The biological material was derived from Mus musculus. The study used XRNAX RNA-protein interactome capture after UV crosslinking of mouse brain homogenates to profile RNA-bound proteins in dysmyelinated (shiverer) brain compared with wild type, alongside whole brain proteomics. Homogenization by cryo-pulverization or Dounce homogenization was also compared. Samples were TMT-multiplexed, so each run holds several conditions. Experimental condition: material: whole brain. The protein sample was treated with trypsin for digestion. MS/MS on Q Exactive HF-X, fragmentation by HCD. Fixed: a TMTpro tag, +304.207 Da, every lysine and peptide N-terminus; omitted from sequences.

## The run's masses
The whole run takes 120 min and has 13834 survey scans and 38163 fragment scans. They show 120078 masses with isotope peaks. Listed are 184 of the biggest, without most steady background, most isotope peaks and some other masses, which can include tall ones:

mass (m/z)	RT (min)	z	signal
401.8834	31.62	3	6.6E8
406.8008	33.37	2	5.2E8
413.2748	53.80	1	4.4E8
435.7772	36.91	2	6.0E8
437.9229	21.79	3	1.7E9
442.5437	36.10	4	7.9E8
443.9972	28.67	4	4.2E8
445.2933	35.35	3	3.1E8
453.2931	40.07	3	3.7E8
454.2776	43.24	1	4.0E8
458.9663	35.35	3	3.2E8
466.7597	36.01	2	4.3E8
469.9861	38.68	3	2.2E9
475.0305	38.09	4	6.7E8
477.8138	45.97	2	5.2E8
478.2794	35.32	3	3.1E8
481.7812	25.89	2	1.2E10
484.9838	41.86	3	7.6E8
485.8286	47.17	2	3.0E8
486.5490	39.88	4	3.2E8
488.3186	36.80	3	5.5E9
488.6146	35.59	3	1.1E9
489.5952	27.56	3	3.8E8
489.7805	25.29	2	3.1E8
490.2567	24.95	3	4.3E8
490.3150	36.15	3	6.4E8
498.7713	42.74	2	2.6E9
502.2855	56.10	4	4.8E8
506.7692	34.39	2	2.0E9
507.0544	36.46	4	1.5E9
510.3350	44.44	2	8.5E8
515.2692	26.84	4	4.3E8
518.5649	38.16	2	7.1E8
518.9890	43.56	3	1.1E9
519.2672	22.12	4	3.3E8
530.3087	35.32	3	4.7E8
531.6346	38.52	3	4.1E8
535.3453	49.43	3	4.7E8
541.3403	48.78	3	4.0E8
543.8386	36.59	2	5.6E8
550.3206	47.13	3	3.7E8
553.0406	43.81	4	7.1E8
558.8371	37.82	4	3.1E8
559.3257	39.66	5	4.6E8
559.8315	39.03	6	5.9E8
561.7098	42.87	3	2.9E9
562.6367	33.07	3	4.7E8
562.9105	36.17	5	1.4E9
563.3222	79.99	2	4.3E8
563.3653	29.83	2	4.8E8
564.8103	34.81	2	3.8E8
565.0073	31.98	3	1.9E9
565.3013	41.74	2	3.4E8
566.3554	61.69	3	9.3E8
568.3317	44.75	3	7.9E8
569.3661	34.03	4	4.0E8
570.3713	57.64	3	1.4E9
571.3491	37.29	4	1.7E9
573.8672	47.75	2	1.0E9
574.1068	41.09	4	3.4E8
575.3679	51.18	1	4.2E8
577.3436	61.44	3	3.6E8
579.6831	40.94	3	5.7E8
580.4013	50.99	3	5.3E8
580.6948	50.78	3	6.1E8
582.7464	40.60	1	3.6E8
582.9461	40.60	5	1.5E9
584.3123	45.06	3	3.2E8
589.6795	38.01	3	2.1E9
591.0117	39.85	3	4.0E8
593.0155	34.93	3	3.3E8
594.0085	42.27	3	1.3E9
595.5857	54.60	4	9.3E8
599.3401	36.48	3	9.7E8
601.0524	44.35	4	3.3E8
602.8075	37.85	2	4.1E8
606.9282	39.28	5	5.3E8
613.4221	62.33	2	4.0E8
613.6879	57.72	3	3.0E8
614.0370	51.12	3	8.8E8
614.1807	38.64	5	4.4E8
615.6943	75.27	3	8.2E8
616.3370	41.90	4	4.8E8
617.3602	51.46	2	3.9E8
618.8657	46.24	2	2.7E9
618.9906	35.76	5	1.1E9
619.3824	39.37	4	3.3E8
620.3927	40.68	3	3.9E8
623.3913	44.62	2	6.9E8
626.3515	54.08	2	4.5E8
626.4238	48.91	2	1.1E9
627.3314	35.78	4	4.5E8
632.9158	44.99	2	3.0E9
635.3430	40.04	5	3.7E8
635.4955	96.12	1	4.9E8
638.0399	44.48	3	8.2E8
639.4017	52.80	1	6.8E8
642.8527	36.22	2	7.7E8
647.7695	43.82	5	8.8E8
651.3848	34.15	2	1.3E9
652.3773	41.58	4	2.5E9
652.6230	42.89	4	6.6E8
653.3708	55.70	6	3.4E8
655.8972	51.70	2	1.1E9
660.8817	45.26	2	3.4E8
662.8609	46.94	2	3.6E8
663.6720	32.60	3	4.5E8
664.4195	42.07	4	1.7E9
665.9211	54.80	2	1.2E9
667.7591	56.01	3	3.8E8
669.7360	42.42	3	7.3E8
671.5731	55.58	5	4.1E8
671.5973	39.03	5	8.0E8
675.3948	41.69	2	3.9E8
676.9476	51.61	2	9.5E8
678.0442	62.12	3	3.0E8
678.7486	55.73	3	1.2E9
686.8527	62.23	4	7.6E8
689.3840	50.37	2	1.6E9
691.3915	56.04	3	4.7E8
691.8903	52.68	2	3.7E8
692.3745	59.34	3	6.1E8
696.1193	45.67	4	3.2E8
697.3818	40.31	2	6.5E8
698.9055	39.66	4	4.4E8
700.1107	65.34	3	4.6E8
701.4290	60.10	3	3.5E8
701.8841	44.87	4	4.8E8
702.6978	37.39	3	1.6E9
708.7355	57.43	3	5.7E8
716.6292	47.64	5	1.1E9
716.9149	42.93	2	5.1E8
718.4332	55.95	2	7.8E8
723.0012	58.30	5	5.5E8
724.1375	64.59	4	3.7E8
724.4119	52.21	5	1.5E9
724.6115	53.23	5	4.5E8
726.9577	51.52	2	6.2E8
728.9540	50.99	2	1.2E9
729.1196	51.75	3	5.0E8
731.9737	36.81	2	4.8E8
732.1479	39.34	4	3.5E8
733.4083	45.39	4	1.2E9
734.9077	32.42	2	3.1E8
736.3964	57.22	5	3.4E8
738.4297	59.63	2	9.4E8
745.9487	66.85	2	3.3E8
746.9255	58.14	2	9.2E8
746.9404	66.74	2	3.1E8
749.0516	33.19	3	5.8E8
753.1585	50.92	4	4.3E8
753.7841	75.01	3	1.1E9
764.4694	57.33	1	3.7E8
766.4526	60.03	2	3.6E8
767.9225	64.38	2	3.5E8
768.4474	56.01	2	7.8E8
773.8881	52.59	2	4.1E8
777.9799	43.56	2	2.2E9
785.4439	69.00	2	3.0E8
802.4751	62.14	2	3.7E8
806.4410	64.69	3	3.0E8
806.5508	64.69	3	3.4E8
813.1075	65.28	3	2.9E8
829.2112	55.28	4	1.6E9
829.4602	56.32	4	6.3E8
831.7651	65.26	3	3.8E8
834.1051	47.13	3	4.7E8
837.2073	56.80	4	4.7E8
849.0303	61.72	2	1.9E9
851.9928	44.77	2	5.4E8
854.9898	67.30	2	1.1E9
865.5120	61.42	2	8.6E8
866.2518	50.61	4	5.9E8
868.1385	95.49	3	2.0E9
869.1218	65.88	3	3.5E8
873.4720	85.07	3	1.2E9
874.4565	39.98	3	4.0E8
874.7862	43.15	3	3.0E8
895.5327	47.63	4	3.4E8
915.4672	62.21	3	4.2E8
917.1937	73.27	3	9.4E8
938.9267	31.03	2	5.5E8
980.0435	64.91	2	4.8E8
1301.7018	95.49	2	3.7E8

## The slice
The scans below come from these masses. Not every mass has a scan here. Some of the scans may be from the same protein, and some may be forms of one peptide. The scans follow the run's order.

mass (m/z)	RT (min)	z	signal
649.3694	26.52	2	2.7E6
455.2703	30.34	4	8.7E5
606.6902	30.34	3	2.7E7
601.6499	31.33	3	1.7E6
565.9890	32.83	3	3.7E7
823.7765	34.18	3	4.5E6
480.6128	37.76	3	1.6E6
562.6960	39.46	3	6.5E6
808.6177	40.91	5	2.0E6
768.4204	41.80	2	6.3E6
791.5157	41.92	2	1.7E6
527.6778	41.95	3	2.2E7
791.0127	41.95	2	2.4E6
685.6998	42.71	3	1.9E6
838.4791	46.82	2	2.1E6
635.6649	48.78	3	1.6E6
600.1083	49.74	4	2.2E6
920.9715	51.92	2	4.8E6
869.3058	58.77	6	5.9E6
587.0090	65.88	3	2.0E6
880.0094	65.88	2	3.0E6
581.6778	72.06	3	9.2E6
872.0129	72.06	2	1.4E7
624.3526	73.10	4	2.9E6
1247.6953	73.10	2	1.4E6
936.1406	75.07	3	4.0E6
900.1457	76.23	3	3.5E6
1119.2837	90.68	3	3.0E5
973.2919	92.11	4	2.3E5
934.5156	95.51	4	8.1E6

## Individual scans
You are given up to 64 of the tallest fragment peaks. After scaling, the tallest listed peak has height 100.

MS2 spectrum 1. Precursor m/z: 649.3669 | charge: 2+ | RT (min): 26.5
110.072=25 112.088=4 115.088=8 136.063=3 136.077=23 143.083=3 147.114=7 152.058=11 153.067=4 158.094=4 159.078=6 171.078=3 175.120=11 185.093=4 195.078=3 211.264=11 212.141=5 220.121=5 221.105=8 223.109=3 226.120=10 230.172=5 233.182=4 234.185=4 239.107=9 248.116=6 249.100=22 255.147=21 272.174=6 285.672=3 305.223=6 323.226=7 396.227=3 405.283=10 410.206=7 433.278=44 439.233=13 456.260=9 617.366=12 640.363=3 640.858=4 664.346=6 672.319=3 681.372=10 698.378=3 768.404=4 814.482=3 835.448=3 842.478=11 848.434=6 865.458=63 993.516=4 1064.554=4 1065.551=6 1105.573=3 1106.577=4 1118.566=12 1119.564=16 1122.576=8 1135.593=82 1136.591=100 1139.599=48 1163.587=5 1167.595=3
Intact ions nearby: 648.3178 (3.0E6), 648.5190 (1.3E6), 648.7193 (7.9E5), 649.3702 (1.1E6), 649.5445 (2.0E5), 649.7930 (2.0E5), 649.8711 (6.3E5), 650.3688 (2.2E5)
Assignment: QPSPQPSPR
Confidence in the match: almost certain, 99%
Other contenders: none found
Peak assignments:
175.120 → y_1+
272.174 → y_2+
456.260 → y_4+
681.372 → y_6+
768.404 → y_7+
865.458 → y_8+
433.278 → b_1+
617.366 → b_3+
842.478 → b_5+
158.094 → y_1-NH3+
255.147 → y_2-NH3+
439.233 → y_4-NH3+
220.121 → y_4-NH3++
664.346 → y_6-NH3+
848.434 → y_8-NH3+
405.283 → a_1+
814.482 → a_5+
640.363 → p-H2O++
640.858 → p-NH3++
410.206 → internal-PSPQ
112.088 → immonium R-NH3

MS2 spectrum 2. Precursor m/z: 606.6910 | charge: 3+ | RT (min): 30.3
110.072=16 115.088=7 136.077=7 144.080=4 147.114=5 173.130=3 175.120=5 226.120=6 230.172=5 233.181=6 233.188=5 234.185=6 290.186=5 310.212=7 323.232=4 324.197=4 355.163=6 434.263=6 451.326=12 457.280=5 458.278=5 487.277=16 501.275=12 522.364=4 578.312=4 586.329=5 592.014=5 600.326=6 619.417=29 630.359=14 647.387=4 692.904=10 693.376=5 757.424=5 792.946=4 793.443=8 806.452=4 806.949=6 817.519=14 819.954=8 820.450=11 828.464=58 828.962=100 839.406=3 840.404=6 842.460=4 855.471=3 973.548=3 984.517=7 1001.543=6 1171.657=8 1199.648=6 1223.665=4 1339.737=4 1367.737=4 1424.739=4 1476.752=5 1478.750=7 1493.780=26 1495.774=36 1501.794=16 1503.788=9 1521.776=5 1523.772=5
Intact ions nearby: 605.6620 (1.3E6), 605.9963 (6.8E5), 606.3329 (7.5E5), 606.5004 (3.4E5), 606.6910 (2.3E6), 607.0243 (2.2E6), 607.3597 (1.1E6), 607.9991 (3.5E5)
Assignment: EGRPQEPTPAK
Confidence in the match: almost certain, 99%
Other contenders: none found
Peak assignments:
451.326 → y_1+
522.364 → y_2+
619.417 → y_3+
310.212 → y_3++
817.519 → y_5+
692.904 → y_10++
434.263 → b_1+
647.387 → b_3+
324.197 → b_3++
1001.543 → b_6+
501.275 → b_6++
1199.648 → b_8+
600.326 → b_8++
1367.737 → b_10+
630.359 → b_3-NH3+
855.471 → b_5-NH3+
984.517 → b_6-NH3+
973.548 → a_6+
1171.657 → a_8+
1339.737 → a_10+
355.163 → internal-PQE

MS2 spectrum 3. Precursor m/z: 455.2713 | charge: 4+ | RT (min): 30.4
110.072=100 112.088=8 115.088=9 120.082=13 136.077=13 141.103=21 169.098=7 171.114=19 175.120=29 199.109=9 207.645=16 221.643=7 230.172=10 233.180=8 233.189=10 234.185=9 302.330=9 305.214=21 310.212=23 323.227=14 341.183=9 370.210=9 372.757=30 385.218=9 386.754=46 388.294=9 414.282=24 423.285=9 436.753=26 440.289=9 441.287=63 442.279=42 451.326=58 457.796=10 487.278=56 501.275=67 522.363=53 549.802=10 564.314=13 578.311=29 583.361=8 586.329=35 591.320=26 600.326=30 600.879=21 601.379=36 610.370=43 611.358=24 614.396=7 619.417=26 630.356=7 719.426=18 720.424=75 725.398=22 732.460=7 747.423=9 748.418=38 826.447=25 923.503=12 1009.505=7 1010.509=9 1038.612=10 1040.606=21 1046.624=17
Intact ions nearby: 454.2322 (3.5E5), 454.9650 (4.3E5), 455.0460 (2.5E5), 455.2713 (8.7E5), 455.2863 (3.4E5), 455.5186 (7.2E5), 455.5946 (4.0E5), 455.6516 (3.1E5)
Same neutral mass as scan 2, at another charge and at about the same time. Recurring here: that scan's b_6++, b_8++, y_1+, y_2+, y_3+ and y_3++.
Assignment: EGRPQEPTPAK
Confidence in the match: almost certain, 99%
Other contenders: none found
Peak assignments:
451.326 → y_1+
522.363 → y_2+
619.417 → y_3+
310.212 → y_3++
436.753 → b_5++
501.275 → b_6++
549.802 → b_7++
600.326 → b_8++
630.356 → b_3-NH3+
591.320 → b_8-H2O++
112.088 → immonium R-NH3

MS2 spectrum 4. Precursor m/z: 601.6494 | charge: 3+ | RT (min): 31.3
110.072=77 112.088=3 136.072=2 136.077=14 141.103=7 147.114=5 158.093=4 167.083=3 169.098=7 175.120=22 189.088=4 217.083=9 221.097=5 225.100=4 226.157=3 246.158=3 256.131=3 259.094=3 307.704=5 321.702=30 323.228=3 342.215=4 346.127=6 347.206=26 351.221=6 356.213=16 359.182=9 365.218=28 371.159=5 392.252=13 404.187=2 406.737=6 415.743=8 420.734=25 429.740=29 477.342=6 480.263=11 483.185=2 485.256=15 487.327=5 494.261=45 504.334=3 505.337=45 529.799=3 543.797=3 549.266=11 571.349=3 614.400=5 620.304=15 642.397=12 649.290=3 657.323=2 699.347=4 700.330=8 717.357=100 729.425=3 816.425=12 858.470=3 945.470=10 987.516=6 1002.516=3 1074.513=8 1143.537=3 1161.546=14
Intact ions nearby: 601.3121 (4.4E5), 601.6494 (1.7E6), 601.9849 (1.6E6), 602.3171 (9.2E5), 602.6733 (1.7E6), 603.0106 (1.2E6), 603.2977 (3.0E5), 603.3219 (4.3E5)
Assignment: SLHSEEVPASDTAR
Confidence in the match: almost certain, 99%
Other contenders: none found
Peak assignments:
175.120 → y_1+
246.158 → y_2+
347.206 → y_3+
549.266 → y_5+
620.304 → y_6+
717.357 → y_7+
359.182 → y_7++
816.425 → y_8+
945.470 → y_9+
1074.513 → y_10+
1161.546 → y_11+
392.252 → b_1+
505.337 → b_2+
642.397 → b_3+
321.702 → b_3++
729.425 → b_4+
365.218 → b_4++
858.470 → b_5+
429.740 → b_5++
987.516 → b_6+
494.261 → b_6++
543.797 → b_7++
158.093 → y_1-NH3+
699.347 → y_7-H2O+
700.330 → y_7-NH3+
1143.537 → y_11-H2O+
487.327 → b_2-H2O+
356.213 → b_4-H2O++
420.734 → b_5-H2O++
485.256 → b_6-H2O++
477.342 → a_2+
614.400 → a_3+
141.103 → internal-PA-CO
169.098 → internal-PA
189.088 → internal-SE-CO
217.083 → internal-SE
225.100 → internal-HS
256.131 → internal-PAS
259.094 → internal-EE
346.127 → internal-SEE
371.159 → internal-PASD
483.185 → internal-HSEE
110.072 → immonium H
112.088 → immonium R-NH3

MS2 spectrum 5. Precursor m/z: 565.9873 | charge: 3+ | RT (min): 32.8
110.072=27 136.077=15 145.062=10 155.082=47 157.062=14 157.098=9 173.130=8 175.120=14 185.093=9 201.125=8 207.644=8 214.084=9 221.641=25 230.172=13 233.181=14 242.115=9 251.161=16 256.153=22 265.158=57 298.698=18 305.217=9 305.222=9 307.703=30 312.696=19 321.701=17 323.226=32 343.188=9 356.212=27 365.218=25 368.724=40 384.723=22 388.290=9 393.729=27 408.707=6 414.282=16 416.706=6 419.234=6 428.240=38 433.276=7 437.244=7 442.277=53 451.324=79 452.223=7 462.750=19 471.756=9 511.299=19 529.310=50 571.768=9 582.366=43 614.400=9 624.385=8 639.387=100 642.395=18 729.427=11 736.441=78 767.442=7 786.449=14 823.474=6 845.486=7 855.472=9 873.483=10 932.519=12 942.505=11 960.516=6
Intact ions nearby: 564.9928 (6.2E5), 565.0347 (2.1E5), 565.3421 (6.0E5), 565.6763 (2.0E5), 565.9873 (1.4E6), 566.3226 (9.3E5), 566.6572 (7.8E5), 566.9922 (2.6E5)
Assignment: HSLSGSSPGMK
Confidence in the match: almost certain, 99%
Other contenders: none found
Peak assignments:
451.324 → y_1+
582.366 → y_2+
639.387 → y_3+
736.441 → y_4+
368.724 → y_4++
823.474 → y_5+
442.277 → b_1+
221.641 → b_1++
529.310 → b_2+
265.158 → b_2++
642.395 → b_3+
321.701 → b_3++
729.427 → b_4+
365.218 → b_4++
786.449 → b_5+
393.729 → b_5++
873.483 → b_6+
437.244 → b_6++
960.516 → b_7+
511.299 → b_2-H2O+
256.153 → b_2-H2O++
624.385 → b_3-H2O+
312.696 → b_3-H2O++
356.212 → b_4-H2O++
384.723 → b_5-H2O++
855.472 → b_6-H2O+
428.240 → b_6-H2O++
942.505 → b_7-H2O+
471.756 → b_7-H2O++
414.282 → a_1+
614.400 → a_3+
845.486 → a_6+
932.519 → a_7+
145.062 → internal-SG
155.082 → internal-PG
157.098 → internal-SP-CO
173.130 → internal-SL-CO
185.093 → internal-SP
201.125 → internal-SL
242.115 → internal-SPG
110.072 → immonium H
305.217 → cleaved tag

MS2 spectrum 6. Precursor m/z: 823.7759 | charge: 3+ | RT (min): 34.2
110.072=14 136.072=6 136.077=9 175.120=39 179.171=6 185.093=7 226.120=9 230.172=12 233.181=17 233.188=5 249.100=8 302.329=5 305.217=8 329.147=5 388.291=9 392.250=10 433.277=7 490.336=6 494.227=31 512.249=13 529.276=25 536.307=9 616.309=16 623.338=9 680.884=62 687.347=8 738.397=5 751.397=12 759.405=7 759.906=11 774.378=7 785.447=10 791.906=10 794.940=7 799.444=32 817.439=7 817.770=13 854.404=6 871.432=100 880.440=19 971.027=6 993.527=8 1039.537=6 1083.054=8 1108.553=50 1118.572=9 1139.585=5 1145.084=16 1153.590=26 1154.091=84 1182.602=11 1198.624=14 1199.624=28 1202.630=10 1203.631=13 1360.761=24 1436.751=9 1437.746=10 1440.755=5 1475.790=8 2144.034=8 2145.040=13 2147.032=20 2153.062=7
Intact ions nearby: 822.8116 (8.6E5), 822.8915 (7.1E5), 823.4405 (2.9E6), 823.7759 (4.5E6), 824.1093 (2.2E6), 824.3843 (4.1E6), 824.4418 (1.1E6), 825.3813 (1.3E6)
Assignment: SGSSQELDGKPSASPQER at M+1
Confidence in the match: almost certain, 99%
Other contenders: none found
Peak assignments:
175.120 → y_1+
529.276 → y_4+
616.309 → y_5+
687.347 → y_6+
774.378 → y_7+
871.432 → y_8+
1360.761 → y_10+
680.884 → y_10++
1475.790 → y_11+
738.397 → y_11++
794.940 → y_12++
392.250 → b_1+
536.307 → b_3+
623.338 → b_4+
751.397 → b_5+
880.440 → b_6+
993.527 → b_7+
1108.553 → b_8+
799.444 → b_10++
512.249 → y_4-NH3+
854.404 → y_8-NH3+
817.439 → p-H2O+++
817.770 → p-NH3+++
185.093 → internal-PS
226.120 → internal-PQ
490.336 → internal-GK
305.217 → cleaved tag

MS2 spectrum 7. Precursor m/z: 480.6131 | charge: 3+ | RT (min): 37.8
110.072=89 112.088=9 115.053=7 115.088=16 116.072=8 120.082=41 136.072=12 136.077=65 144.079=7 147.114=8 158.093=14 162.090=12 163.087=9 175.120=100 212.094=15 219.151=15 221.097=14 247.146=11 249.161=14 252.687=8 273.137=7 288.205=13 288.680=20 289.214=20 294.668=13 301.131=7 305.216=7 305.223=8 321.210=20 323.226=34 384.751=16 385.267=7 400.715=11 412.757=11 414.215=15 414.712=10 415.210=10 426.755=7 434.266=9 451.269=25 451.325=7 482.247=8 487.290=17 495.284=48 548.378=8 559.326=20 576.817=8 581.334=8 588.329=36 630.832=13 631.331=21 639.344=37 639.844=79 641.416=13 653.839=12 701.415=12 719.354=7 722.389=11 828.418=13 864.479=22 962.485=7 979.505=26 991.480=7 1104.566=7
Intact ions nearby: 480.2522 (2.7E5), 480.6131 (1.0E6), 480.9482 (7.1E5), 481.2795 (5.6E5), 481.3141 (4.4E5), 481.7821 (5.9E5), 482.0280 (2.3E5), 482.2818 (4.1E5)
Assignment: RDYLHYIR
Confidence in the match: almost certain, 99%
Other contenders: none found
Peak assignments:
175.120 → y_1+
288.205 → y_2+
451.269 → y_3+
588.329 → y_4+
294.668 → y_4++
701.415 → y_5+
864.479 → y_6+
979.505 → y_7+
288.680 → b_2++
426.755 → b_4++
495.284 → b_5++
576.817 → b_6++
158.093 → y_1-NH3+
962.485 → y_7-NH3+
722.389 → b_3-NH3+
273.137 → internal-HY-CO
301.131 → internal-HY
414.215 → internal-YLH
110.072 → immonium H
112.088 → immonium R-NH3
136.077 → immonium Y
305.216 → cleaved tag

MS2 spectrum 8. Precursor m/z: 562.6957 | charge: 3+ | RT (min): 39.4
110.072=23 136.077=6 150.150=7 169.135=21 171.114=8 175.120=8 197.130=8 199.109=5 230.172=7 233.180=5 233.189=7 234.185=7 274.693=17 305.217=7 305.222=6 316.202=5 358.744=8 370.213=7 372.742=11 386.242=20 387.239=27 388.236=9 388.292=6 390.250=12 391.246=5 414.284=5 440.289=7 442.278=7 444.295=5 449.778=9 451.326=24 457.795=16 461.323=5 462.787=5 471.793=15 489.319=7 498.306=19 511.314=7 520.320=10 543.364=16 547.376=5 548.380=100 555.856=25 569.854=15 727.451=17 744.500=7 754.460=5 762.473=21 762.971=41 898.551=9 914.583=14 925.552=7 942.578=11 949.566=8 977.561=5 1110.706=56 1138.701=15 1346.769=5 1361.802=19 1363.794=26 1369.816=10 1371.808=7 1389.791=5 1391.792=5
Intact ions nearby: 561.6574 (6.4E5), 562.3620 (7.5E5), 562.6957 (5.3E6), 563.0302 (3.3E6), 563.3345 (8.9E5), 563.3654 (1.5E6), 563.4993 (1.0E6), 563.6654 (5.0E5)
Assignment: RVPSPTPVPK
Confidence in the match: almost certain, 99%
Other contenders: none found
Peak assignments:
451.326 → y_1+
548.380 → y_2+
274.693 → y_2++
744.500 → y_4+
461.323 → b_1+
372.742 → b_4++
942.578 → b_6+
471.793 → b_6++
520.320 → b_7++
1138.701 → b_8+
569.854 → b_8++
543.364 → b_2-NH3+
727.451 → b_4-NH3+
925.552 → b_6-NH3+
462.787 → b_6-H2O++
511.314 → b_7-H2O++
914.583 → a_6+
1110.706 → a_8+
305.217 → cleaved tag

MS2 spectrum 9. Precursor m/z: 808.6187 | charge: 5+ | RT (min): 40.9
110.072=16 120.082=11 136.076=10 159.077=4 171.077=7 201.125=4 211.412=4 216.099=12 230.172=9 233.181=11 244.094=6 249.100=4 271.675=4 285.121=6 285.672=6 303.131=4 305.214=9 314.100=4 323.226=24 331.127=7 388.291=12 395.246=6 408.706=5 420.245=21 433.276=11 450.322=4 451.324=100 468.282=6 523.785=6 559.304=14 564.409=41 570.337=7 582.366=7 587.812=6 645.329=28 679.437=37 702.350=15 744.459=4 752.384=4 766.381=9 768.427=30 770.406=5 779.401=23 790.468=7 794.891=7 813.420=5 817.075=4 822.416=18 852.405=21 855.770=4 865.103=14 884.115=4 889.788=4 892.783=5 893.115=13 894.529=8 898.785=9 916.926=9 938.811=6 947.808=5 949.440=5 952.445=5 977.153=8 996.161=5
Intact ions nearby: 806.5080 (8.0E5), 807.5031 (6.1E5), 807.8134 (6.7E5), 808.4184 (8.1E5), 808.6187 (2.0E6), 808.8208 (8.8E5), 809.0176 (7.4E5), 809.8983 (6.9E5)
Assignment: DSRPSQAAGDNQGDEAKEQTFSGGTSQDIK at M+2
Confidence in the match: highly likely, 90%
Other contenders: DSRPSQAAGDNQGDEAKEQ[+0.9840]TFSGGTSQDIK at M+1 - less likely, 10%
The 1 Da shift has two readings: isotope or deamidation.
Peak assignments for the leading candidate:
451.324 → y_1+
564.409 → y_2+
679.437 → y_3+
894.529 → y_5+
420.245 → b_1+
523.785 → b_7++
559.304 → b_8++
587.812 → b_9++
645.329 → b_10++
702.350 → b_11++
766.381 → b_12++
794.891 → b_13++
852.405 → b_14++
916.926 → b_15++
952.445 → b_16++
779.401 → b_17+++
822.416 → b_18+++
865.103 → b_19+++
898.785 → b_20+++
947.808 → b_21+++
790.468 → y_4-NH3+
395.246 → y_4-H2O++
159.077 → internal-GT
216.099 → internal-SQ
244.094 → internal-QD
303.131 → internal-SGGT
331.127 → internal-SQD
120.082 → immonium F
305.214 → cleaved tag

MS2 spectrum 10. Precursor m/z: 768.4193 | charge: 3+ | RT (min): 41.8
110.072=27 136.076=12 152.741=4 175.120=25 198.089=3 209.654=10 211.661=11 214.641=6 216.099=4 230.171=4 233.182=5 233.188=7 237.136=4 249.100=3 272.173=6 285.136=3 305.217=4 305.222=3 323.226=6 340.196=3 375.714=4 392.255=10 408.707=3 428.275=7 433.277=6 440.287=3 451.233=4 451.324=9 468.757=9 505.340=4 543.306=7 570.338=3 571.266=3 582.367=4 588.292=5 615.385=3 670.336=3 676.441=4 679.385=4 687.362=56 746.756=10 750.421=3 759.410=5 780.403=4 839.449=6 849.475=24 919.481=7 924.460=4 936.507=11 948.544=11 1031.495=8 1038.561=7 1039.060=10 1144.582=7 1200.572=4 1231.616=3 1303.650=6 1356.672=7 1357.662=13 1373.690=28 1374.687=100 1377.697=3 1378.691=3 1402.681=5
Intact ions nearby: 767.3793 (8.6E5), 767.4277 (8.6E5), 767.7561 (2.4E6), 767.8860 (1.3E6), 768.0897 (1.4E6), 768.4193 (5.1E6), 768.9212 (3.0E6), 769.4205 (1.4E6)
Assignment: M[+15.9949]VQASSQSLLPPAQDRPR at M+2
Confidence in the match: about even, 55%
Other contenders: M[+15.9949]VQASSQ[+0.9840]SLLPPAQDRPR at M+1 - about even, 45%
The 1 Da shift has two readings: isotope or deamidation.
Peak assignments for the leading candidate:
175.120 → y_1+
272.173 → y_2+
428.275 → y_3+
214.641 → y_3++
543.306 → y_4+
839.449 → y_7+
936.507 → y_8+
468.757 → y_8++
679.385 → b_3+
750.421 → b_4+
919.481 → y_8-NH3+
615.385 → b_3-CH4SO+
305.217 → cleaved tag

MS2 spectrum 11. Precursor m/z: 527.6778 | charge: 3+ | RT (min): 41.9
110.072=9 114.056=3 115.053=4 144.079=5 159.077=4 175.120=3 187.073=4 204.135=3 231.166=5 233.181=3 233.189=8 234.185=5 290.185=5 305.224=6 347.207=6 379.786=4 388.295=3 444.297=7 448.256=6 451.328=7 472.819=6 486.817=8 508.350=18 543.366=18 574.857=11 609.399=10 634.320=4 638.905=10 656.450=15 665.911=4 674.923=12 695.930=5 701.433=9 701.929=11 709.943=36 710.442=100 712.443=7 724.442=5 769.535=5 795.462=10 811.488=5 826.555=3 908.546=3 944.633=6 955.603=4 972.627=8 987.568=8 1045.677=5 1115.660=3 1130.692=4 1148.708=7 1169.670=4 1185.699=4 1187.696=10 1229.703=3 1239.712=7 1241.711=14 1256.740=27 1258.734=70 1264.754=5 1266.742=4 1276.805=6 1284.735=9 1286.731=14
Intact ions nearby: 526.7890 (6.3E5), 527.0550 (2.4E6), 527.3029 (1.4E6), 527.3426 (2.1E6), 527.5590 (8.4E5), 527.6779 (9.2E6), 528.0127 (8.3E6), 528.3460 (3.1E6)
Assignment: RVLLGETGK
Confidence in the match: almost certain, 99%
Other contenders: none found
Peak assignments:
451.328 → y_1+
508.350 → y_2+
609.399 → y_3+
795.462 → y_5+
908.546 → y_6+
231.166 → b_1++
972.627 → b_6+
486.817 → b_6++
1130.692 → b_8+
543.366 → b_2-NH3+
656.450 → b_3-NH3+
769.535 → b_4-NH3+
826.555 → b_5-NH3+
955.603 → b_6-NH3+
944.633 → a_6+

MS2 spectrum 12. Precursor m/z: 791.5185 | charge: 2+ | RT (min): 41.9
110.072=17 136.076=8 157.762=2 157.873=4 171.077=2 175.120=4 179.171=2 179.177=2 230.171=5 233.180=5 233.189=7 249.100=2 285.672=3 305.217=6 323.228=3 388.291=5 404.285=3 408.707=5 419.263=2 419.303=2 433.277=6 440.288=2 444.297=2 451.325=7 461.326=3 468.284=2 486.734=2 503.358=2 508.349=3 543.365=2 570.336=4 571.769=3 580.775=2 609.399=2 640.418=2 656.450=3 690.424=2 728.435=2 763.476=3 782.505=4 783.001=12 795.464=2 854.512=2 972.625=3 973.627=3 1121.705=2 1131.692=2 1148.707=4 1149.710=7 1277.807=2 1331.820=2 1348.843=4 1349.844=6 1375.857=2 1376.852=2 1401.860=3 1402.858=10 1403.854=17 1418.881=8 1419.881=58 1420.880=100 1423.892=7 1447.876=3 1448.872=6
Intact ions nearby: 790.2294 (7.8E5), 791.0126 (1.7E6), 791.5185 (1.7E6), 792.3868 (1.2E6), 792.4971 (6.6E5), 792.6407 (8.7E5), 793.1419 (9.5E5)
Assignment: RVLLGETGK at M+1
Confidence in the match: more likely than not, 70%
Other contenders: none found
Peak assignments:
451.325 → y_1+
508.349 → y_2+
609.399 → y_3+
795.464 → y_5+
461.326 → b_1+
972.625 → b_6+
543.365 → b_2-NH3+
656.450 → b_3-NH3+
782.505 → p-NH3++
305.217 → cleaved tag
783.001 → p-NH3++ 13C
973.627 → b_6+ 13C

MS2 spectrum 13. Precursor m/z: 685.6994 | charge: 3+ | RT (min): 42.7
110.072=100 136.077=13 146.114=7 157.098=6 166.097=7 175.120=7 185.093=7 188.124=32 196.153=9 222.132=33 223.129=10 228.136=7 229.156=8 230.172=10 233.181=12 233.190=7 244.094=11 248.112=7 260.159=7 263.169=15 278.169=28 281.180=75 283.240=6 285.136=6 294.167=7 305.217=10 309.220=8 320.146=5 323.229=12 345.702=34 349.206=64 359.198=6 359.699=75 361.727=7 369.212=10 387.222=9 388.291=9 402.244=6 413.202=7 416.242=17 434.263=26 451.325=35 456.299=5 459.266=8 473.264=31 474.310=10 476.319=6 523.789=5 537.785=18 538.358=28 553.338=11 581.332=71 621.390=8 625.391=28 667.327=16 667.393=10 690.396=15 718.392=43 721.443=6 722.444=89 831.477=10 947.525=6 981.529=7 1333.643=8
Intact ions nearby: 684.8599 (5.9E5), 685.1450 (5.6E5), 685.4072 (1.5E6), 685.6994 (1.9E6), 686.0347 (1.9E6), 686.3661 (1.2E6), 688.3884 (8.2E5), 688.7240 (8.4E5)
Assignment: EFHLNESGDPSSK
Confidence in the match: almost certain, 99%
Other contenders: none found
Peak assignments:
451.325 → y_1+
538.358 → y_2+
625.391 → y_3+
722.444 → y_4+
361.727 → y_4++
981.529 → y_7+
434.263 → b_1+
581.332 → b_2+
718.392 → b_3+
359.699 → b_3++
831.477 → b_4+
416.242 → b_4++
473.264 → b_5++
537.785 → b_6++
1333.643 → b_9+
667.327 → b_9++
553.338 → a_2+
690.396 → a_3+
157.098 → internal-PS-CO
185.093 → internal-PS
228.136 → internal-LN
244.094 → internal-NE
285.136 → internal-FH
110.072 → immonium H
305.217 → cleaved tag

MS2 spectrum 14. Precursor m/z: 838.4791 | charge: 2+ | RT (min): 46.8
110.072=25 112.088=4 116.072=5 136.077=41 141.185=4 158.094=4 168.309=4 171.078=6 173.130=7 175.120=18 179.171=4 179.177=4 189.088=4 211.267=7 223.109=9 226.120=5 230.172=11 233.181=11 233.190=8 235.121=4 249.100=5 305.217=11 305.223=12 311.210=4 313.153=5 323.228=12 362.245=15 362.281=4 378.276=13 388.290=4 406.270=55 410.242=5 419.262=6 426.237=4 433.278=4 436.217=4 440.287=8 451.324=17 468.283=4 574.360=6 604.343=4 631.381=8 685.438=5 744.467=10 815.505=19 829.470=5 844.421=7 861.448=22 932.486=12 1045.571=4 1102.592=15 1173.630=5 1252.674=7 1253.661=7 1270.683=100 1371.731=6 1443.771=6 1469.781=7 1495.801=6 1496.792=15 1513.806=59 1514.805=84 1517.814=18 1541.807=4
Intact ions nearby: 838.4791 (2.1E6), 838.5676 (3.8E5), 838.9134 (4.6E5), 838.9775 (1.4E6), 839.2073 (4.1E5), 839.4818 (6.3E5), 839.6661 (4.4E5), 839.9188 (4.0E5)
Assignment: TPAGLAPTNLSSSR
Confidence in the match: almost certain, 99%
Other contenders: none found
Peak assignments:
175.120 → y_1+
436.217 → y_4+
861.448 → y_8+
932.486 → y_9+
1045.571 → y_10+
1102.592 → y_11+
1173.630 → y_12+
1270.683 → y_13+
574.360 → b_3+
631.381 → b_4+
744.467 → b_5+
815.505 → b_6+
158.094 → y_1-NH3+
844.421 → y_8-NH3+
1252.674 → y_13-H2O+
1253.661 → y_13-NH3+
829.470 → p-H2O++
226.120 → internal-PAG
313.153 → internal-PTN
410.242 → internal-PAGLA
426.237 → internal-PTNL
112.088 → immonium R-NH3
305.217 → cleaved tag

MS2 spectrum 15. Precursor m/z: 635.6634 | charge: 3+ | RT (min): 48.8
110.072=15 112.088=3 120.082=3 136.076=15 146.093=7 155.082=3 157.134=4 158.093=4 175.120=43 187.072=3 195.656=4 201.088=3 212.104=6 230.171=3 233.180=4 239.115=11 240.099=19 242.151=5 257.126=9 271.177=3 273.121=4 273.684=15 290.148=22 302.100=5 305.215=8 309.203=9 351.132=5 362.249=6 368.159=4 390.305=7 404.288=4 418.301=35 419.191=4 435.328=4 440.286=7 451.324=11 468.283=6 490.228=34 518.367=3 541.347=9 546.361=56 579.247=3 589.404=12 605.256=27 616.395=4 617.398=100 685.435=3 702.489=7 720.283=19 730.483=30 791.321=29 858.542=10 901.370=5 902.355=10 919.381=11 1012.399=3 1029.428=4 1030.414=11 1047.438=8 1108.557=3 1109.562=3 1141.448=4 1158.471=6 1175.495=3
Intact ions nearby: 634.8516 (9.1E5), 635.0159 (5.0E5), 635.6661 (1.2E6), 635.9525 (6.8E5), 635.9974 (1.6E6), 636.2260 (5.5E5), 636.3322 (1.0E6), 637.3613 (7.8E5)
Assignment: IQALQQQADDAEDR
Confidence in the match: almost certain, 99%
Other contenders: none found
Peak assignments:
175.120 → y_1+
290.148 → y_2+
419.191 → y_3+
490.228 → y_4+
605.256 → y_5+
720.283 → y_6+
791.321 → y_7+
919.381 → y_8+
1047.438 → y_9+
1175.495 → y_10+
418.301 → b_1+
546.361 → b_2+
617.398 → b_3+
730.483 → b_4+
858.542 → b_5+
158.093 → y_1-NH3+
273.121 → y_2-NH3+
901.370 → y_8-H2O+
902.355 → y_8-NH3+
1029.428 → y_9-H2O+
1030.414 → y_9-NH3+
1158.471 → y_10-NH3+
579.247 → y_10-H2O++
390.305 → a_1+
518.367 → a_2+
589.404 → a_3+
702.489 → a_4+
187.072 → internal-AD
201.088 → internal-AE
242.151 → internal-LQ
257.126 → internal-QQ
302.100 → internal-ADD
112.088 → immonium R-NH3
305.215 → cleaved tag

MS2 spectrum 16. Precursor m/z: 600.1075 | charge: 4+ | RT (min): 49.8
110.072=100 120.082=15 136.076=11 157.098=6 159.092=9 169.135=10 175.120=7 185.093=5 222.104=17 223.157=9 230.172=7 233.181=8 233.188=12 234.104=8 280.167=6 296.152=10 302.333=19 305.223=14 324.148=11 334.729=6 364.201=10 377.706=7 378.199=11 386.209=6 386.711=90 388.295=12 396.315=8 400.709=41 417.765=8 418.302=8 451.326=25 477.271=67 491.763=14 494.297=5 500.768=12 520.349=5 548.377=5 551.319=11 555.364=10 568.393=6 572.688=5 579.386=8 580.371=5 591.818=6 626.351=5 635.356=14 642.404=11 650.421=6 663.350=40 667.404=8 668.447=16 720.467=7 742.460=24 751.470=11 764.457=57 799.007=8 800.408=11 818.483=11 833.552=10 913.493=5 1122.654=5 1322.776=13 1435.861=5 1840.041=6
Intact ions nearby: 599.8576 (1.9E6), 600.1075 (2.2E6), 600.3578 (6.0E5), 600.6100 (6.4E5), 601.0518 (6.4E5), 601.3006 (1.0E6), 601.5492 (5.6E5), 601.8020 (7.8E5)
Assignment: GDWHISLSKPSEK at M+1
Confidence in the match: almost certain, 99%
Other contenders: none found
Peak assignments:
451.326 → y_1+
580.371 → y_2+
667.404 → y_3+
764.457 → y_4+
642.404 → y_6++
742.460 → y_8++
799.007 → y_9++
477.271 → b_2+
663.350 → b_3+
800.408 → b_4+
400.709 → b_4++
913.493 → b_5+
500.768 → b_6++
491.763 → b_6-H2O++
591.818 → b_8-H2O++
635.356 → a_3+
157.098 → internal-PS-CO
185.093 → internal-PS
296.152 → internal-WH-CO
324.148 → internal-WH
520.349 → internal-SK
720.467 → internal-SLSK
110.072 → immonium H
159.092 → immonium W

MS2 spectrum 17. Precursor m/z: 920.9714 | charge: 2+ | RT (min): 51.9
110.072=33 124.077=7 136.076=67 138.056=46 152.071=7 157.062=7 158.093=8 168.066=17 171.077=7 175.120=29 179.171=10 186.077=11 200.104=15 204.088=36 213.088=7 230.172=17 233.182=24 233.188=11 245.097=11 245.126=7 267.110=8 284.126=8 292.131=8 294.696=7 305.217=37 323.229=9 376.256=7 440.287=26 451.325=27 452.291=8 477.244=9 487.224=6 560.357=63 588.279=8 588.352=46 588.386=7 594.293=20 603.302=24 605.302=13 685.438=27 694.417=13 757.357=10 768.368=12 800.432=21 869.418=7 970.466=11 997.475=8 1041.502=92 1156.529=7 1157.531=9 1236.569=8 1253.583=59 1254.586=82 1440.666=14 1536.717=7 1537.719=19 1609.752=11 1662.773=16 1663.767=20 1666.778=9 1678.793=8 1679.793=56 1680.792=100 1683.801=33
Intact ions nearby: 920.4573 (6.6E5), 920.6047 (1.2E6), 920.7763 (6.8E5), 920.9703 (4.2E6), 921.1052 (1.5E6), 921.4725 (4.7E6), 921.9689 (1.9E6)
Assignment: PWPDATTYGAGSASR
Confidence in the match: almost certain, 99%
Other contenders: none found
Peak assignments:
175.120 → y_1+
477.244 → y_5+
605.302 → y_7+
768.368 → y_8+
869.418 → y_9+
970.466 → y_10+
1041.502 → y_11+
1156.529 → y_12+
1253.583 → y_13+
588.352 → b_2+
800.432 → b_4+
158.093 → y_1-NH3+
245.126 → y_2-NH3+
588.279 → y_7-NH3+
560.357 → a_2+
284.126 → internal-PDA
292.131 → internal-YGA
136.076 → immonium Y
305.217 → cleaved tag
1157.531 → y_12+ 13C
1254.586 → y_13+ 13C

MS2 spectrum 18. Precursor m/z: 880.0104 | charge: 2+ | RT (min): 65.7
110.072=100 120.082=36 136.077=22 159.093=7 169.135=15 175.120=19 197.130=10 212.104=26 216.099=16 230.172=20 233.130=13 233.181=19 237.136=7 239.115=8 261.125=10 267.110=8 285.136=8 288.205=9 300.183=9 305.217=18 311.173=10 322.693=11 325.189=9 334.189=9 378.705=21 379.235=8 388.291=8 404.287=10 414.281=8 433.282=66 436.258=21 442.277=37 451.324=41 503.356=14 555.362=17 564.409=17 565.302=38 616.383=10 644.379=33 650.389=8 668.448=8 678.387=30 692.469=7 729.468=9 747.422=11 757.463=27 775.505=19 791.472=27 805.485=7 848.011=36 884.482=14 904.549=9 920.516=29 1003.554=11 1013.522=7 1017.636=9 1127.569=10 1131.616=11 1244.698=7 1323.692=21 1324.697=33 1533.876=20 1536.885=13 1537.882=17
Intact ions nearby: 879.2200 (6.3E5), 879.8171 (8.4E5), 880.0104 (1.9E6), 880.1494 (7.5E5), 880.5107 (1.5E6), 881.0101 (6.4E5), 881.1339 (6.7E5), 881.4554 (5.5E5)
Assignment: MEILEM[+15.9949]QLK
Confidence in the match: almost certain, 99%
Other contenders: none found
Peak assignments:
451.324 → y_1+
564.409 → y_2+
692.469 → y_3+
436.258 → b_1+
565.302 → b_2+
678.387 → b_3+
791.472 → b_4+
920.516 → b_5+
775.505 → y_4-CH4SO+
904.549 → y_5-CH4SO+
1017.636 → y_6-CH4SO+
1003.554 → b_6-CH4SO+
1131.616 → b_7-CH4SO+
1244.698 → b_8-CH4SO+
650.389 → a_3+
848.011 → p-CH4SO++
305.217 → cleaved tag

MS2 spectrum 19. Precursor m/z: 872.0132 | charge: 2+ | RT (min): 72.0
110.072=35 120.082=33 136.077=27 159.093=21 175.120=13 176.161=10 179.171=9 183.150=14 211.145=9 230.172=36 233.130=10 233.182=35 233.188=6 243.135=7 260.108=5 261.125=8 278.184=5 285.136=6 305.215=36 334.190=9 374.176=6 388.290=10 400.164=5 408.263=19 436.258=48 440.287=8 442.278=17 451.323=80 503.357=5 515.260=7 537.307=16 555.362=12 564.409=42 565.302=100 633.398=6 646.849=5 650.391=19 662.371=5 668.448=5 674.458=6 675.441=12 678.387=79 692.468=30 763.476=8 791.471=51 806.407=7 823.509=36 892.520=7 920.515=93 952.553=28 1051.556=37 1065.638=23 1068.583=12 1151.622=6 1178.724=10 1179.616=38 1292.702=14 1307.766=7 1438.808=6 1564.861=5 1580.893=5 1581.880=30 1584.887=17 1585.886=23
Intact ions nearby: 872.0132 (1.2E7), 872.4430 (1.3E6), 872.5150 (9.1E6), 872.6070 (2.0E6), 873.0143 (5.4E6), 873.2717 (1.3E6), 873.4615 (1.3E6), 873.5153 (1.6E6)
Against scan 18, the neutral mass is about 15.99 Da lighter. Recurring here: that scan's b_1+, b_2+, b_3+, b_4+, b_5+, y_1+, y_2+ and y_3+.
Assignment: MEILEMQLK
Confidence in the match: almost certain, 99%
Other contenders: none found
Peak assignments:
451.323 → y_1+
564.409 → y_2+
692.468 → y_3+
823.509 → y_4+
952.553 → y_5+
1065.638 → y_6+
1178.724 → y_7+
1307.766 → y_8+
436.258 → b_1+
565.302 → b_2+
678.387 → b_3+
791.471 → b_4+
920.515 → b_5+
1051.556 → b_6+
1179.616 → b_7+
1292.702 → b_8+
674.458 → y_3-H2O+
675.441 → y_3-NH3+
408.263 → a_1+
537.307 → a_2+
650.391 → a_3+
763.476 → a_4+
892.520 → a_5+
1151.622 → a_7+
243.135 → internal-EI
260.108 → internal-MQ
374.176 → internal-LEM
305.215 → cleaved tag

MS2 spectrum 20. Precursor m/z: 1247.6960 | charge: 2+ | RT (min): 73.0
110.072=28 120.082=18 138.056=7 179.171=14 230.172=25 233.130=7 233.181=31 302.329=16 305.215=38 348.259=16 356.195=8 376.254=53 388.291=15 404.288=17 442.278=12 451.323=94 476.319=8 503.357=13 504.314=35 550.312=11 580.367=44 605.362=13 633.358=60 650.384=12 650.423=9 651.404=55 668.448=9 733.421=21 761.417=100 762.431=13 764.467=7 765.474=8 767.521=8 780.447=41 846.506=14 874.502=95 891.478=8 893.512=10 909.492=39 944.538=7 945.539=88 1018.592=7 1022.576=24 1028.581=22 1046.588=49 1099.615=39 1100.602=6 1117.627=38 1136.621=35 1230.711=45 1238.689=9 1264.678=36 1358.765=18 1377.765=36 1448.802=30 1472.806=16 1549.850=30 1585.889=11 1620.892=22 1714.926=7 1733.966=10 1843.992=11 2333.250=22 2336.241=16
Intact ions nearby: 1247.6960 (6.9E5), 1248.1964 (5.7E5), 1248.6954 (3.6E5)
Assignment: AQEQLATALQNLEEAEK
Confidence in the match: almost certain, 99%
Other contenders: none found
Peak assignments:
451.323 → y_1+
580.367 → y_2+
651.404 → y_3+
780.447 → y_4+
909.492 → y_5+
1022.576 → y_6+
1136.621 → y_7+
1264.678 → y_8+
1377.765 → y_9+
1448.802 → y_10+
1549.850 → y_11+
1620.892 → y_12+
1733.966 → y_13+
376.254 → b_1+
504.314 → b_2+
633.358 → b_3+
761.417 → b_4+
874.502 → b_5+
945.539 → b_6+
1046.588 → b_7+
1117.627 → b_8+
1230.711 → b_9+
1358.765 → b_10+
1472.806 → b_11+
1585.889 → b_12+
1843.992 → b_14+
762.431 → y_4-H2O+
891.478 → y_5-H2O+
1028.581 → b_7-H2O+
1099.615 → b_8-H2O+
1100.602 → b_8-NH3+
348.259 → a_1+
476.319 → a_2+
605.362 → a_3+
733.421 → a_4+
846.506 → a_5+
1018.592 → a_7+
1238.689 → p-H2O++
356.195 → internal-LQN
305.215 → cleaved tag

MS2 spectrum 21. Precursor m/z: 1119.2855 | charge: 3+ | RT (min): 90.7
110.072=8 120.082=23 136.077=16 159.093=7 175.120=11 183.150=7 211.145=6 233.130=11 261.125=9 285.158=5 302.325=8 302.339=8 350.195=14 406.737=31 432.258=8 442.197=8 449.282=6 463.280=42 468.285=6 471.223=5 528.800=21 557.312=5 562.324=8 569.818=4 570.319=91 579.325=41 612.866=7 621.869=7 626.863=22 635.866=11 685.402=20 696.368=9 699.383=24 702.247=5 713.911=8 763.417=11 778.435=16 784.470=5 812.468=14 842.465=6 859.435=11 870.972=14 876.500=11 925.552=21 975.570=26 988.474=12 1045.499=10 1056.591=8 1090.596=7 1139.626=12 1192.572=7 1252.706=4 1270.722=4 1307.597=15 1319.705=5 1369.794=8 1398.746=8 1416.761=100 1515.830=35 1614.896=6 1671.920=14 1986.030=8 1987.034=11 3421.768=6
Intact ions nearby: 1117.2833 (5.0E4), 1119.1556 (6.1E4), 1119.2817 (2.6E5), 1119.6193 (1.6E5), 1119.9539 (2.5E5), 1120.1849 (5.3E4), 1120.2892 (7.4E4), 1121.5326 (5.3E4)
Assignment: EQHLLMTLVGEQGVVPTQDVLSMLSGIR at M+1
Confidence in the match: almost certain, 99%
Other contenders: none found
Peak assignments:
175.120 → y_1+
432.258 → y_4+
763.417 → y_7+
876.500 → y_8+
975.570 → y_9+
1090.596 → y_10+
1319.705 → y_12+
1416.761 → y_13+
1515.830 → y_14+
1614.896 → y_15+
1671.920 → y_16+
1986.030 → y_19+
562.324 → b_2+
699.383 → b_3+
350.195 → b_3++
812.468 → b_4+
406.737 → b_4++
925.552 → b_5+
463.280 → b_5++
1056.591 → b_6+
528.800 → b_6++
579.325 → b_7++
1270.722 → b_8+
635.866 → b_8++
1369.794 → b_9+
685.402 → b_9++
713.911 → b_10++
778.435 → b_11++
842.465 → b_12++
870.972 → b_13++
1398.746 → y_13-H2O+
1139.626 → b_7-H2O+
570.319 → b_7-H2O++
1252.706 → b_8-H2O+
626.863 → b_8-H2O++
784.470 → a_4+
285.158 → internal-QGV
442.197 → internal-PTQD
110.072 → immonium H
1987.034 → y_19+ 13C

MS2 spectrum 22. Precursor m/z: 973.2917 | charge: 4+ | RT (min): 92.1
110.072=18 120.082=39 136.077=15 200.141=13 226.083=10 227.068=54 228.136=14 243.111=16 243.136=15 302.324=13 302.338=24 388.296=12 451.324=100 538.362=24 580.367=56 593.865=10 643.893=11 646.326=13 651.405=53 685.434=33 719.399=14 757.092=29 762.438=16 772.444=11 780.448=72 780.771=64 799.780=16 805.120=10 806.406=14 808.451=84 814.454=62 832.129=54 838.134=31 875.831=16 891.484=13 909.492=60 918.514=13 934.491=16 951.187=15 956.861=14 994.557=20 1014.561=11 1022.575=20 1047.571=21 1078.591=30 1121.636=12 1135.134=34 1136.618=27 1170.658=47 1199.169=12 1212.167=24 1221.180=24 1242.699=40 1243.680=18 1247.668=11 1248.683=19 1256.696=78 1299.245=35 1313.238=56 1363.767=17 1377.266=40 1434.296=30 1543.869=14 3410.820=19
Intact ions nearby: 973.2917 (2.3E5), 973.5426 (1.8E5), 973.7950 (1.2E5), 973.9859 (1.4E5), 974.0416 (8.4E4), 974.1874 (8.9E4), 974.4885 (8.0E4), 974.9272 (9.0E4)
Assignment: RIQLLEEELDRAQEQLATALQNLEEAEK at M+1
Confidence in the match: almost certain, 98%
Other contenders: none found
Peak assignments:
451.324 → y_1+
580.367 → y_2+
651.405 → y_3+
780.448 → y_4+
909.492 → y_5+
1022.575 → y_6+
1136.618 → y_7+
593.865 → b_7++
1543.869 → b_10+
772.444 → b_10++
1014.561 → b_14++
1078.591 → b_15++
719.399 → b_15+++
1135.134 → b_16++
757.092 → b_16+++
1170.658 → b_17++
780.771 → b_17+++
1221.180 → b_18++
814.454 → b_18+++
1256.696 → b_19++
838.134 → b_19+++
1313.238 → b_20++
875.831 → b_20+++
1377.266 → b_21++
918.514 → b_21+++
1434.296 → b_22++
762.438 → y_4-H2O+
891.484 → y_5-H2O+
3410.820 → y_27-H2O+
685.434 → b_3-NH3+
1212.167 → b_18-H2O++
200.141 → internal-NL-CO
228.136 → internal-NL
243.111 → internal-QN
243.136 → internal-LE

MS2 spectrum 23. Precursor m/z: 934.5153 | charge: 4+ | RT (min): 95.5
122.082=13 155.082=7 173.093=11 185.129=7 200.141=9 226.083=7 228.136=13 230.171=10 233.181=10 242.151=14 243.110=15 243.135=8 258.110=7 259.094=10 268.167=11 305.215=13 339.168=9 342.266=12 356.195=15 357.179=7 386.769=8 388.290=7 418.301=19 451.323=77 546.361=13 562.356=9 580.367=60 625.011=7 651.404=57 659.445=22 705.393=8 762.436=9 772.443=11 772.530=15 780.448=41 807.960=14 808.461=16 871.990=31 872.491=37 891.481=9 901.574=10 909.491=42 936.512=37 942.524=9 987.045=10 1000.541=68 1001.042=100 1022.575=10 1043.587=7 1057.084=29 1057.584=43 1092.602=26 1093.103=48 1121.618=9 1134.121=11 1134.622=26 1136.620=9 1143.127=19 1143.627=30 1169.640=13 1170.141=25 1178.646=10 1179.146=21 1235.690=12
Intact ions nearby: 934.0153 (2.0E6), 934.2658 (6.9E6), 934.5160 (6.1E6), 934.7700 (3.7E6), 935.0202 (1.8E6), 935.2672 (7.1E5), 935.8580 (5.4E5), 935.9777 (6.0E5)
Assignment: IQLLEEELDRAQEQLATALQNLEEAEK at M+2
Confidence in the match: about even, 60%
Other contenders: IQLLEEELDRAQEQLATALQ[+0.9840]NLEEAEK at M+1 - less likely, 30%; IQLLEEELDRAQEQLATALQN[+0.9840]LEEAEK at M+1 - less likely, 5%
The 1 Da shift has two readings: isotope or deamidation.
Peak assignments for the leading candidate:
451.323 → y_1+
580.367 → y_2+
651.404 → y_3+
780.448 → y_4+
909.491 → y_5+
1022.575 → y_6+
1136.620 → y_7+
418.301 → b_1+
546.361 → b_2+
659.445 → b_3+
772.530 → b_4+
901.574 → b_5+
772.443 → b_10++
807.960 → b_11++
871.990 → b_12++
936.512 → b_13++
1000.541 → b_14++
1057.084 → b_15++
1092.602 → b_16++
1143.127 → b_17++
1178.646 → b_18++
562.356 → y_2-H2O+
762.436 → y_4-H2O+
891.481 → y_5-H2O+
987.045 → y_15-H2O++
1134.121 → b_17-H2O++
1134.622 → b_17-NH3++
1169.640 → b_18-H2O++
1170.141 → b_18-NH3++
155.082 → internal-AT-H2O
173.093 → internal-AT
185.129 → internal-LA
200.141 → internal-NL-CO
228.136 → internal-NL
242.151 → internal-QL
243.110 → internal-QN
243.135 → internal-LE
258.110 → internal-QE
259.094 → internal-EE
339.168 → internal-NLE-H2O
356.195 → internal-LQN
357.179 → internal-NLE
305.215 → cleaved tag
808.461 → b_11++ 13C
872.491 → b_12++ 13C
1001.042 → b_14++ 13C
1057.584 → b_15++ 13C
1093.103 → b_16++ 13C
1143.627 → b_17++ 13C
1179.146 → b_18++ 13C

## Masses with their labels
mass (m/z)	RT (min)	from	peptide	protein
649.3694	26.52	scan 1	QPSPQPSPR	Srrm2
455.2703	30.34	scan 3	EGRPQEPTPAK	Srrm2
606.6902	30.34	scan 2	EGRPQEPTPAK	Srrm2
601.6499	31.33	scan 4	SLHSEEVPASDTAR	Iqsec1
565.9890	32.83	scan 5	HSLSGSSPGMK	Srrm2
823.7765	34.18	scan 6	SGSSQELDGKPSASPQER at M+1	Srrm2
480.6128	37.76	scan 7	RDYLHYIR	Rps11
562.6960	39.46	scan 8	RVPSPTPVPK	Srrm2
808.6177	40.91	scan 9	DSRPSQAAGDNQGDEAKEQTFSGGTSQDIK at M+2	Thrap3
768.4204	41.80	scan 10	M[+15.9949]VQASSQSLLPPAQDRPR at M+2 (uncertain)	Srrm2
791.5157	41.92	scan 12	RVLLGETGK at M+1 (uncertain)	Rps11, if the peptide is right
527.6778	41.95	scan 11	RVLLGETGK	Rps11
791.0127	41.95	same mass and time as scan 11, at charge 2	RVLLGETGK	Rps11
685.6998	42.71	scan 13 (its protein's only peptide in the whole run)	EFHLNESGDPSSK	Set (rests on one peptide)
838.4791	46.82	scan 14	TPAGLAPTNLSSSR	Srrm2
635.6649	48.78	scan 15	IQALQQQADDAEDR	Tpm4
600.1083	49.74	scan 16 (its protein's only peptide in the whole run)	GDWHISLSKPSEK at M+1	Podxl2 (rests on one peptide)
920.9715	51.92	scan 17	PWPDATTYGAGSASR	Thrap3
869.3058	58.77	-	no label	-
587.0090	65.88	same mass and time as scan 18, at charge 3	MEILEM[+15.9949]QLK	Tpm4
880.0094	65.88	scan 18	MEILEM[+15.9949]QLK	Tpm4
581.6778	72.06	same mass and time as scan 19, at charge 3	MEILEMQLK	Tpm4
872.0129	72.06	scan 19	MEILEMQLK	Tpm4
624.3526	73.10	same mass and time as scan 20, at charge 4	AQEQLATALQNLEEAEK	Tpm4
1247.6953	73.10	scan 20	AQEQLATALQNLEEAEK	Tpm4
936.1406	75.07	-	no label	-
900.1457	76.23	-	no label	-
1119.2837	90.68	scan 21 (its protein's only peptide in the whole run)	EQHLLMTLVGEQGVVPTQDVLSMLSGIR at M+1	Podxl2 (rests on one peptide)
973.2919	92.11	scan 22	RIQLLEEELDRAQEQLATALQNLEEAEK at M+1	Tpm4
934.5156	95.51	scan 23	IQLLEEELDRAQEQLATALQNLEEAEK at M+2 (uncertain)	Tpm4

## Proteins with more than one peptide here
- Scans 1, 2, 3, 5, 6, 8, 10 and 14: 7 peptides of Serine/arginine repetitive matrix protein 2 (Srrm2, Q8BTI8). These scans cover residues 1413-1423, 1495-1512, 2310-2323, 2386-2403, 2532-2541, 2546-2556 and 2654-2662 of its 2703 residues.
- Scans 7 and 11: 2 peptides of Small ribosomal subunit protein uS17 (Rps11, P62281). These scans cover residues 22-30 and 90-97 of its 158 residues. Scan 12 may belong here too.
- Scans 9 and 17: 2 peptides of Thyroid hormone receptor-associated protein 3 (Thrap3, Q569Z6). These scans cover residues 186-215 and 222-236 of its 951 residues.
- Scans 15, 18, 19, 20, 22 and 23: 5 peptides of Tropomyosin alpha-4 chain (Tpm4, Q6IRU2). These scans cover residues 14-27, 55-82 and 105-113 of its 248 residues.
- Scans 16 and 21: 2 peptides of Podocalyxin-like protein 2 (Podxl2, Q8CAE9). These scans cover residues 429-469 of its 603 residues.